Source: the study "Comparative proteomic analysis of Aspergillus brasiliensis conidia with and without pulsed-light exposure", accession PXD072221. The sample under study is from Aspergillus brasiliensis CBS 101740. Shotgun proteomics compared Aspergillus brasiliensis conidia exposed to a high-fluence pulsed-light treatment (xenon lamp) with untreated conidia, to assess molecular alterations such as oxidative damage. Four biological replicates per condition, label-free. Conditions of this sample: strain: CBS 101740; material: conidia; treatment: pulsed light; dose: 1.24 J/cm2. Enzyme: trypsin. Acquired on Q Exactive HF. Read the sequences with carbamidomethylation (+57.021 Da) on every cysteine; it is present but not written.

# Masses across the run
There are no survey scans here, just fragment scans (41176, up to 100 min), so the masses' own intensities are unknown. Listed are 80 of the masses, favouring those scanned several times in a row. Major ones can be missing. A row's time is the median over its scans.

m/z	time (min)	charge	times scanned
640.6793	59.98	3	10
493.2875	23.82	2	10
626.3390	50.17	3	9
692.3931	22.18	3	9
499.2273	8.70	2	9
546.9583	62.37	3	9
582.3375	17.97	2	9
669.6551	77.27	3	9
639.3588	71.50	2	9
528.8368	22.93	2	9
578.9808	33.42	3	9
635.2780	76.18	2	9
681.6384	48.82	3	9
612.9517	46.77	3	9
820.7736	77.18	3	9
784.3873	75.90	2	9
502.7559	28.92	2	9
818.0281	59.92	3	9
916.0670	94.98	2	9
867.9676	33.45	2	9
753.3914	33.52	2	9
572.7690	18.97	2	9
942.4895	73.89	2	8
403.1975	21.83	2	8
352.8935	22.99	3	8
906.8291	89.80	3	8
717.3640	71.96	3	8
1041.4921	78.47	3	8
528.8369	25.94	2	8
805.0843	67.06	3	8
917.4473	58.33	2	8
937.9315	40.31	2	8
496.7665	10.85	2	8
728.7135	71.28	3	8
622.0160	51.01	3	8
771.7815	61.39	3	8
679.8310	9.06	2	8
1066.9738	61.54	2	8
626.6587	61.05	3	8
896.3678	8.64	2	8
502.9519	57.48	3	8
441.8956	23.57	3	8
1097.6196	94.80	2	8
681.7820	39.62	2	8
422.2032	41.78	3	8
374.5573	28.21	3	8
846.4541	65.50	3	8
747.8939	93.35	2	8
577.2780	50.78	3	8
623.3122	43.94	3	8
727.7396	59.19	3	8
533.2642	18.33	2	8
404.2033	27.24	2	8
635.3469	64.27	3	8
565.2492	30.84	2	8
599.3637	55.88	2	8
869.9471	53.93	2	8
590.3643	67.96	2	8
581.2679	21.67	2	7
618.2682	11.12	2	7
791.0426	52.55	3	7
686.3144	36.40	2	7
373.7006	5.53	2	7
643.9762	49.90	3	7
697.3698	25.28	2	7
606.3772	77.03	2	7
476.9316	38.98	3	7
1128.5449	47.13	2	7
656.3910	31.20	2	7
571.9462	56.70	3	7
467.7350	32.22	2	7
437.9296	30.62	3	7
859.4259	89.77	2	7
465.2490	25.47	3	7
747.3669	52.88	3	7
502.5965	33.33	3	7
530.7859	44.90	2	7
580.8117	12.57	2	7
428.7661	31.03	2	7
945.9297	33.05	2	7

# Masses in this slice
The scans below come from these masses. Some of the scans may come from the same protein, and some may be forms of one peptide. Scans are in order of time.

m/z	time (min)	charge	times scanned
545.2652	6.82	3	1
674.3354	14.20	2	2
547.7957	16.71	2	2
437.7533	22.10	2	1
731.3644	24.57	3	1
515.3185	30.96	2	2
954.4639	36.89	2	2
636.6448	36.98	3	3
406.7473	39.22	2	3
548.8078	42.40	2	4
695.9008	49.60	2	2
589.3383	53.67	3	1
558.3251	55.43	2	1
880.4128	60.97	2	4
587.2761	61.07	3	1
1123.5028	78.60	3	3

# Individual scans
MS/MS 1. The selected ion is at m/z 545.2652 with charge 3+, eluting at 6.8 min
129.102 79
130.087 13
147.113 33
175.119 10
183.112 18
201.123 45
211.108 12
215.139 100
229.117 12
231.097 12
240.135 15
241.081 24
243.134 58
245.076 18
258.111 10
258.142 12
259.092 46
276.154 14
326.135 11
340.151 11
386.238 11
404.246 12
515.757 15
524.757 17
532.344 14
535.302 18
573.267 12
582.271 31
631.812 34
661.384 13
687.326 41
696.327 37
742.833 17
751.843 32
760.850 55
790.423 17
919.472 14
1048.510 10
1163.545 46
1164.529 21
Hits: {"IEEVDEEEEKKEK": "99%"}
From: Histidine kinase/HSP90-like ATPase domain-containing protein (ASPBRDRAFT_131464, A0A1L9UCE4)
Interpreted peaks: 147.113 -> y1+ | 276.154 -> y2+ | 404.246 -> y3+ | 532.344 -> y4+ | 661.384 -> y5+ | 790.423 -> y6+ | 919.472 -> y7+ | 1048.510 -> y8+ | 524.757 -> y8++ | 1163.545 -> y9+ | 582.271 -> y9++ | 631.812 -> y10++ | 696.327 -> y11++ | 760.850 -> y12++ | 243.134 -> b2+ | 129.102 -> y1-H2O+ | 130.087 -> y1-NH3+ | 258.142 -> y2-H2O+ | 386.238 -> y3-H2O+ | 515.757 -> y8-H2O++ | 573.267 -> y9-H2O++ | 687.326 -> y11-H2O++ | 751.843 -> y12-H2O++ | 215.139 -> a2+ | 201.123 -> internal-EV-CO | 211.108 -> internal-EV-H2O | 229.117 -> internal-EV | 231.097 -> internal-EE-CO | 241.081 -> internal-EE-H2O | 245.076 -> internal-DE | 259.092 -> internal-EE

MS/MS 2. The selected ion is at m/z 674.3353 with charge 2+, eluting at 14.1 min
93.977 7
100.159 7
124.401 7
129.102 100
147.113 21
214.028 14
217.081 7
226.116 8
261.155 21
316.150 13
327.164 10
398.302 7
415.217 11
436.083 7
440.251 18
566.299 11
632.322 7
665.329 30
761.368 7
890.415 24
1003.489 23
Hits: {"ESKIEEEELNK": "99%"}
From: Histidine kinase/HSP90-like ATPase domain-containing protein (ASPBRDRAFT_131464, A0A1L9UCE4)
Interpreted peaks: 147.113 -> y1+ | 261.155 -> y2+ | 632.322 -> y5+ | 761.368 -> y6+ | 890.415 -> y7+ | 1003.489 -> y8+ | 566.299 -> y9++ | 217.081 -> b2+ | 129.102 -> y1-H2O+ | 327.164 -> b3-H2O+ | 440.251 -> b4-H2O+ | 665.329 -> p-H2O++

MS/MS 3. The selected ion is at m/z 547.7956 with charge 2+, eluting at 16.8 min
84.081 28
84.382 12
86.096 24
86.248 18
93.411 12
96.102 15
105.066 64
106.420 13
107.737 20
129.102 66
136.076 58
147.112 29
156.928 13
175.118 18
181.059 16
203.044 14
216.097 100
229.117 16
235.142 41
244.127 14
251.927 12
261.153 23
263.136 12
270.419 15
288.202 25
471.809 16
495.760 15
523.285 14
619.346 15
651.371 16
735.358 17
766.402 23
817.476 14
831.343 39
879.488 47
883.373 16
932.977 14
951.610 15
Hits: {"SQLDKYVNK": "99%"}
From: 2-oxoglutarate dehydrogenase, mitochondrial (ASPBRDRAFT_43970, A0A1L9UH99)
Interpreted peaks: 147.112 -> y1+ | 261.153 -> y2+ | 523.285 -> y4+ | 651.371 -> y5+ | 766.402 -> y6+ | 879.488 -> y7+ | 216.097 -> b2+ | 735.358 -> b6+ | 129.102 -> y1-H2O+ | 244.127 -> y2-NH3+ | 495.760 -> y8-NH3++ | 229.117 -> internal-LD | 235.142 -> internal-YV-CO | 263.136 -> internal-YV | 84.081 -> immonium K-NH3 | 86.096 -> immonium L/I | 136.076 -> immonium Y

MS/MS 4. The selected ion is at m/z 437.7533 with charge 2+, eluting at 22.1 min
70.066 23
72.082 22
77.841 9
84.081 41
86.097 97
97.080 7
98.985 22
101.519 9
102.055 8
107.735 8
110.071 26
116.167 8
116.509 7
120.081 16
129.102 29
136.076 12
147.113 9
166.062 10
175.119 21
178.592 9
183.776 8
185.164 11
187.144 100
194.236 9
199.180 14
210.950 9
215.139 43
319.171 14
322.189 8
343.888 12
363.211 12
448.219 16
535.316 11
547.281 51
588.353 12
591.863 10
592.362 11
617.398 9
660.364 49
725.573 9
Hits: {"TLIVESGR": "99%"}
From: Glutathione reductase (ASPBRDRAFT_33102, A0A1L9U9Z1)
Interpreted peaks: 175.119 -> y1+ | 319.171 -> y3+ | 448.219 -> y4+ | 547.281 -> y5+ | 660.364 -> y6+ | 215.139 -> b2+ | 187.144 -> a2+ | 72.082 -> immonium V | 86.097 -> immonium L/I | 102.055 -> immonium E

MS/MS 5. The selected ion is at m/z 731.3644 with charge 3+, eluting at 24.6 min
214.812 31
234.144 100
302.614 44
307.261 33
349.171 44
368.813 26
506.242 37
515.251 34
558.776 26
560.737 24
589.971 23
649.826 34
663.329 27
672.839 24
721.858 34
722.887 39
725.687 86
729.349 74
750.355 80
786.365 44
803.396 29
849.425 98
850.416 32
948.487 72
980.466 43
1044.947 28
Hits: {"QRDITDGKDSQVVSNSLDSK": "99%"}
From: Ribosomal protein S13p/S18e (ASPBRDRAFT_205622, A0A1L9UNP1)
Interpreted peaks: 234.144 -> y2+ | 349.171 -> y3+ | 663.329 -> y6+ | 750.355 -> y7+ | 849.425 -> y8+ | 948.487 -> y9+ | 729.349 -> b6+ | 786.365 -> b7+ | 515.251 -> b9++ | 558.776 -> b10++ | 721.858 -> b13++ | 506.242 -> b9-H2O++ | 725.687 -> p-NH3+++

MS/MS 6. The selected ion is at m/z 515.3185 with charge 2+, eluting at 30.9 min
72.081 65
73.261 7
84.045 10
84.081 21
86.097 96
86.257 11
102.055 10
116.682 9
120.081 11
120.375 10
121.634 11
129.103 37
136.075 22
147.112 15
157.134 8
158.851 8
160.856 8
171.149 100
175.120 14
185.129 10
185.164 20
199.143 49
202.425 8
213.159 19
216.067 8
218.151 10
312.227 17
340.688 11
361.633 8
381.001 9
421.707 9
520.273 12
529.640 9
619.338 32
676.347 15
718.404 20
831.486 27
Hits: {"VVLVVNTASK": "99%"}
From: Glutathione peroxidase (ASPBRDRAFT_116951, A0A1L9UWB8)
Interpreted peaks: 147.112 -> y1+ | 520.273 -> y5+ | 619.338 -> y6+ | 718.404 -> y7+ | 831.486 -> y8+ | 199.143 -> b2+ | 312.227 -> b3+ | 129.103 -> y1-H2O+ | 171.149 -> a2+ | 185.164 -> internal-VL-CO | 213.159 -> internal-VL | 72.081 -> immonium V | 84.081 -> immonium K-NH3 | 86.097 -> immonium L/I

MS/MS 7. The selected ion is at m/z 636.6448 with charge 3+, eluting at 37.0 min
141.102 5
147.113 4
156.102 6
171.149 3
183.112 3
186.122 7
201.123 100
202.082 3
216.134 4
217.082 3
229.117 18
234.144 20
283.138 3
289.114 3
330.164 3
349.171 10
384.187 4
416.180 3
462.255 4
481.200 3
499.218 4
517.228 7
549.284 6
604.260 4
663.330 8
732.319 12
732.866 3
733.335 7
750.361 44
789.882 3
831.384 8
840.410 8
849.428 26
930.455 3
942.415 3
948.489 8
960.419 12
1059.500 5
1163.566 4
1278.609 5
Relative to scan 5, this peptide measures about 284.16 Da lighter. Recurring here: scan 5's y2+, y3+, y6+, y7+, y8+ and y9+.
Hits: {"DITDGKDSQVVSNSLDSK": "99%"}
From: Ribosomal protein S13p/S18e (ASPBRDRAFT_205622, A0A1L9UNP1)
Interpreted peaks: 147.113 -> y1+ | 234.144 -> y2+ | 349.171 -> y3+ | 462.255 -> y4+ | 549.284 -> y5+ | 663.330 -> y6+ | 750.361 -> y7+ | 849.428 -> y8+ | 948.489 -> y9+ | 1278.609 -> y12+ | 789.882 -> y15++ | 840.410 -> y16++ | 229.117 -> b2+ | 330.164 -> b3+ | 960.419 -> b9+ | 1059.500 -> b10+ | 216.134 -> y2-H2O+ | 733.335 -> y7-NH3+ | 942.415 -> b9-H2O+ | 201.123 -> a2+ | 186.122 -> internal-GK | 202.082 -> internal-SN | 217.082 -> internal-TD | 289.114 -> internal-SNS

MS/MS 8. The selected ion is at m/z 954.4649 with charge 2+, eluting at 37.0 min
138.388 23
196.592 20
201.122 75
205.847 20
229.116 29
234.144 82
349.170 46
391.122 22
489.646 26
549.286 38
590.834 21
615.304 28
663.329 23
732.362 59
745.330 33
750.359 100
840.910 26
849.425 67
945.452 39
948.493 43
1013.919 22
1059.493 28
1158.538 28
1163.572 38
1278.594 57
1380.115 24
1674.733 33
Same neutral mass as scan 7, at another charge and at about the same time. Recurring here: that scan's y2+, y3+, y5+, y6+, y7+, y8+, y9+ and y12+.
Hits: {"DITDGKDSQVVSNSLDSK": "99%"}
From: Ribosomal protein S13p/S18e (ASPBRDRAFT_205622, A0A1L9UNP1)
Interpreted peaks: 234.144 -> y2+ | 349.170 -> y3+ | 549.286 -> y5+ | 663.329 -> y6+ | 750.359 -> y7+ | 849.425 -> y8+ | 948.493 -> y9+ | 1163.572 -> y11+ | 1278.594 -> y12+ | 732.362 -> y14++ | 229.116 -> b2+ | 745.330 -> b7+ | 1059.493 -> b10+ | 1158.538 -> b11+ | 201.122 -> a2+ | 945.452 -> p-H2O++

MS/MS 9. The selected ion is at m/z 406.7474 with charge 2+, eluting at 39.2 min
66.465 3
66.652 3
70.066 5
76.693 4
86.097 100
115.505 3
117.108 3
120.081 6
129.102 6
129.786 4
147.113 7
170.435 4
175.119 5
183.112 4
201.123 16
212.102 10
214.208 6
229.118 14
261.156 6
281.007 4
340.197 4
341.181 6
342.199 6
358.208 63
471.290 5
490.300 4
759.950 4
Hits: {"IDLIPNK": "99%"}
From: Histidine kinase/HSP90-like ATPase domain-containing protein (ASPBRDRAFT_131464, A0A1L9UCE4)
Interpreted peaks: 147.113 -> y1+ | 261.156 -> y2+ | 358.208 -> y3+ | 471.290 -> y4+ | 229.118 -> b2+ | 342.199 -> b3+ | 129.102 -> y1-H2O+ | 340.197 -> y3-H2O+ | 341.181 -> y3-NH3+ | 201.123 -> a2+ | 212.102 -> internal-PN | 70.066 -> immonium P | 86.097 -> immonium L/I

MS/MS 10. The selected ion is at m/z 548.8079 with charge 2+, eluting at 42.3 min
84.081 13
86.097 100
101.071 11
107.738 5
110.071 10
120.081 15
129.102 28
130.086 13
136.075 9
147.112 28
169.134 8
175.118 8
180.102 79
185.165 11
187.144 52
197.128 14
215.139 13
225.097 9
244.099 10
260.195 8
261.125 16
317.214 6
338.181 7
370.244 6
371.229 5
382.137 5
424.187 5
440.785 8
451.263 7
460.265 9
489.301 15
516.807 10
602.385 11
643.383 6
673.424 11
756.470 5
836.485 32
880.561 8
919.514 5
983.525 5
Hits: {"IM[+15.9949]YALTQIK": "99%"}
From: Ribosomal protein S13p/S18e (ASPBRDRAFT_205622, A0A1L9UNP1)
Interpreted peaks: 147.112 -> y1+ | 260.195 -> y2+ | 489.301 -> y4+ | 602.385 -> y5+ | 673.424 -> y6+ | 836.485 -> y7+ | 983.525 -> y8+ | 261.125 -> b2+ | 424.187 -> b3+ | 129.102 -> y1-H2O+ | 130.086 -> y1-NH3+ | 370.244 -> y3-H2O+ | 371.229 -> y3-NH3+ | 197.128 -> b2-CH4SO+ | 516.807 -> p-CH4SO++ | 187.144 -> internal-LT-CO | 215.139 -> internal-LT | 84.081 -> immonium K-NH3 | 86.097 -> immonium L/I | 101.071 -> immonium Q | 136.075 -> immonium Y

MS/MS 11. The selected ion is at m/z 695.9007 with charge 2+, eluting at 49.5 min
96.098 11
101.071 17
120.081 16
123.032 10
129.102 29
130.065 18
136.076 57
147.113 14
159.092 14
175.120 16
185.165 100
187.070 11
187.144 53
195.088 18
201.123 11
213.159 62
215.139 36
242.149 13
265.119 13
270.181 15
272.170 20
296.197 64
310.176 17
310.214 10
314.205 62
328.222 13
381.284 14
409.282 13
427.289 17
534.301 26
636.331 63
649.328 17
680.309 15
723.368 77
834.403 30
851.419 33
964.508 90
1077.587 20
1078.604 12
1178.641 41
Hits: {"IVTILQSPTQYK": "99%"}
From: Ribosomal protein S13p/S18e (ASPBRDRAFT_205622, A0A1L9UNP1)
Interpreted peaks: 147.113 -> y1+ | 310.176 -> y2+ | 636.331 -> y5+ | 723.368 -> y6+ | 851.419 -> y7+ | 964.508 -> y8+ | 1077.587 -> y9+ | 1178.641 -> y10+ | 213.159 -> b2+ | 314.205 -> b3+ | 427.289 -> b4+ | 129.102 -> y1-H2O+ | 834.403 -> y7-NH3+ | 296.197 -> b3-H2O+ | 409.282 -> b4-H2O+ | 185.165 -> a2+ | 187.144 -> internal-TI-CO | 201.123 -> internal-VT | 215.139 -> internal-TI | 242.149 -> internal-LQ | 310.214 -> internal-TIL-H2O | 328.222 -> internal-TIL | 101.071 -> immonium Q | 136.076 -> immonium Y

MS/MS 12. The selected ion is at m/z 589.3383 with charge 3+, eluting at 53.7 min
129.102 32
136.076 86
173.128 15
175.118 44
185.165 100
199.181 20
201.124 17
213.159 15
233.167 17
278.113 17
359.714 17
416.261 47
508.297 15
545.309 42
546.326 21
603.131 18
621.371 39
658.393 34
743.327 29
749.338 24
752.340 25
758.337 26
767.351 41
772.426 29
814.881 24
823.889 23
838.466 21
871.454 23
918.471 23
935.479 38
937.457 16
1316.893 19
Hits: {"IIHTVGPIYNLELQR": "99%"}
From: Macro domain-containing protein (ASPBRDRAFT_51579, A0A1L9UVY3)
Interpreted peaks: 175.118 -> y1+ | 416.261 -> y3+ | 545.309 -> y4+ | 658.393 -> y5+ | 772.426 -> y6+ | 935.479 -> y7+ | 621.371 -> b6+ | 359.714 -> b7++ | 918.471 -> y7-NH3+ | 199.181 -> a2+ | 173.128 -> internal-TV-CO | 201.124 -> internal-TV | 278.113 -> internal-YN | 136.076 -> immonium Y

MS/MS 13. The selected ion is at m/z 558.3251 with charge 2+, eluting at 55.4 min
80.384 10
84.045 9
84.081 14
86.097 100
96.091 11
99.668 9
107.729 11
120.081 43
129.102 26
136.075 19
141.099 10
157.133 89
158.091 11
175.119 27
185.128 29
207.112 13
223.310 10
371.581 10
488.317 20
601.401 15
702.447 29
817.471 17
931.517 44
Hits: {"ALNDTISLIR": "99%"}
From: Macro domain-containing protein (ASPBRDRAFT_51579, A0A1L9UVY3)
Interpreted peaks: 175.119 -> y1+ | 488.317 -> y4+ | 601.401 -> y5+ | 702.447 -> y6+ | 817.471 -> y7+ | 931.517 -> y8+ | 185.128 -> b2+ | 158.091 -> y1-NH3+ | 157.133 -> a2+ | 86.097 -> immonium L/I

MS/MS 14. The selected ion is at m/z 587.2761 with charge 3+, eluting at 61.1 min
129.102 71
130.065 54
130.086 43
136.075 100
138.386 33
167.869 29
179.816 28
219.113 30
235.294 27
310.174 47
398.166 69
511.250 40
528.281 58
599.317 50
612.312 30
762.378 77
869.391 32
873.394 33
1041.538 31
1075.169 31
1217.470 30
Hits: {"NPADITQEEYAAFYK": "99%"}
From: Histidine kinase/HSP90-like ATPase domain-containing protein (ASPBRDRAFT_131464, A0A1L9UCE4)
Interpreted peaks: 310.174 -> y2+ | 528.281 -> y4+ | 599.317 -> y5+ | 762.378 -> y6+ | 398.166 -> b4+ | 511.250 -> b5+ | 869.391 -> b8+ | 129.102 -> y1-H2O+ | 130.086 -> y1-NH3+ | 219.113 -> internal-AF | 136.075 -> immonium Y

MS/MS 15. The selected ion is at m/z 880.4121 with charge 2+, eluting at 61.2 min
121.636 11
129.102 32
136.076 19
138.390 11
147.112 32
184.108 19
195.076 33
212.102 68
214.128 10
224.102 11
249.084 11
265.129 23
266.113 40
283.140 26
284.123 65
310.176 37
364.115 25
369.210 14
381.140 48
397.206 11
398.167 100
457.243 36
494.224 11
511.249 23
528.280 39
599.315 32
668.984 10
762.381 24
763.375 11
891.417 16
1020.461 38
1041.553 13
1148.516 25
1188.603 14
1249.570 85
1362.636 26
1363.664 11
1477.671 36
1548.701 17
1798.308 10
Same neutral mass as scan 14, at another charge and at about the same time. Shared peaks include scan 14's b4+, b5+, y2+, y4+, y5+ and y6+.
Hits: {"NPADITQEEYAAFYK": "99%"}
From: Histidine kinase/HSP90-like ATPase domain-containing protein (ASPBRDRAFT_131464, A0A1L9UCE4)
Interpreted peaks: 147.112 -> y1+ | 310.176 -> y2+ | 457.243 -> y3+ | 528.280 -> y4+ | 599.315 -> y5+ | 762.381 -> y6+ | 891.417 -> y7+ | 1020.461 -> y8+ | 1148.516 -> y9+ | 1249.570 -> y10+ | 1362.636 -> y11+ | 1477.671 -> y12+ | 1548.701 -> y13+ | 212.102 -> b2+ | 283.140 -> b3+ | 398.167 -> b4+ | 511.249 -> b5+ | 129.102 -> y1-H2O+ | 195.076 -> b2-NH3+ | 265.129 -> b3-H2O+ | 266.113 -> b3-NH3+ | 381.140 -> b4-NH3+ | 494.224 -> b5-NH3+ | 184.108 -> a2+ | 284.123 -> internal-PAD | 397.206 -> internal-PADI | 136.076 -> immonium Y

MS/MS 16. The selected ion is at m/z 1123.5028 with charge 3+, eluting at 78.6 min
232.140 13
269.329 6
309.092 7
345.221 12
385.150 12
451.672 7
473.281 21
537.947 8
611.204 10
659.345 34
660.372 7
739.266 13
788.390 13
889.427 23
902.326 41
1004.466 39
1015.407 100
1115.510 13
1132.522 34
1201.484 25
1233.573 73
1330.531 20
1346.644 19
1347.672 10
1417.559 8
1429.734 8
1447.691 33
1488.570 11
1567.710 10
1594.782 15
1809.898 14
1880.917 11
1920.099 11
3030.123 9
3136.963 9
Hits: {"HNDDEQYIWESAAGGTFTLTQDTEGEQLGR": "99%"}
From: Histidine kinase/HSP90-like ATPase domain-containing protein (ASPBRDRAFT_131464, A0A1L9UCE4)
Interpreted peaks: 232.140 -> y2+ | 345.221 -> y3+ | 473.281 -> y4+ | 659.345 -> y6+ | 788.390 -> y7+ | 889.427 -> y8+ | 1004.466 -> y9+ | 1132.522 -> y10+ | 1233.573 -> y11+ | 1346.644 -> y12+ | 1447.691 -> y13+ | 1594.782 -> y14+ | 1880.917 -> y18+ | 611.204 -> b5+ | 739.266 -> b6+ | 902.326 -> b7+ | 451.672 -> b7++ | 1015.407 -> b8+ | 1201.484 -> b9+ | 1330.531 -> b10+ | 1417.559 -> b11+ | 1115.510 -> y10-NH3+

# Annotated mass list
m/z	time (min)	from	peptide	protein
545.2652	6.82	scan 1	IEEVDEEEEKKEK	Histidine kinase/HSP90-like ATPase domain-containing protein (A0A1L9UCE4)
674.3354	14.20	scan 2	ESKIEEEELNK	Histidine kinase/HSP90-like ATPase domain-containing protein (A0A1L9UCE4)
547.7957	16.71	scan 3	SQLDKYVNK	2-oxoglutarate dehydrogenase, mitochondrial (A0A1L9UH99)
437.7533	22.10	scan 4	TLIVESGR	Glutathione reductase (A0A1L9U9Z1)
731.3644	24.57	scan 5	QRDITDGKDSQVVSNSLDSK	Ribosomal protein S13p/S18e (A0A1L9UNP1)
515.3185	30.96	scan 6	VVLVVNTASK	Glutathione peroxidase (A0A1L9UWB8)
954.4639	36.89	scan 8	DITDGKDSQVVSNSLDSK	Ribosomal protein S13p/S18e (A0A1L9UNP1)
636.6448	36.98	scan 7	DITDGKDSQVVSNSLDSK	Ribosomal protein S13p/S18e (A0A1L9UNP1)
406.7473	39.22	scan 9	IDLIPNK	Histidine kinase/HSP90-like ATPase domain-containing protein (A0A1L9UCE4)
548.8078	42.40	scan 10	IM[+15.9949]YALTQIK	Ribosomal protein S13p/S18e (A0A1L9UNP1)
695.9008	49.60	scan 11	IVTILQSPTQYK	Ribosomal protein S13p/S18e (A0A1L9UNP1)
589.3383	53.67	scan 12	IIHTVGPIYNLELQR	Macro domain-containing protein (A0A1L9UVY3)
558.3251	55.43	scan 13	ALNDTISLIR	Macro domain-containing protein (A0A1L9UVY3)
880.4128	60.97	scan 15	NPADITQEEYAAFYK	Histidine kinase/HSP90-like ATPase domain-containing protein (A0A1L9UCE4)
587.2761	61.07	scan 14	NPADITQEEYAAFYK	Histidine kinase/HSP90-like ATPase domain-containing protein (A0A1L9UCE4)
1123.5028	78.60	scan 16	HNDDEQYIWESAAGGTFTLTQDTEGEQLGR	Histidine kinase/HSP90-like ATPase domain-containing protein (A0A1L9UCE4)

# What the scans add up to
- Scans 1, 2, 9, 14, 15 and 16: 5 peptides of Histidine kinase/HSP90-like ATPase domain-containing protein (ASPBRDRAFT_131464, A0A1L9UCE4). These scans cover residues 64-70, 140-169, 237-249, 256-266 and 274-288 of its 702 residues.
- Scans 5, 7, 8, 10 and 11: 4 peptides of Ribosomal protein S13p/S18e (ASPBRDRAFT_205622, A0A1L9UNP1). These scans cover residues 33-41, 74-85 and 94-113 of its 160 residues.
- Scans 12 and 13: 2 peptides of Macro domain-containing protein (ASPBRDRAFT_51579, A0A1L9UVY3). These scans cover residues 36-45 and 111-125 of its 350 residues.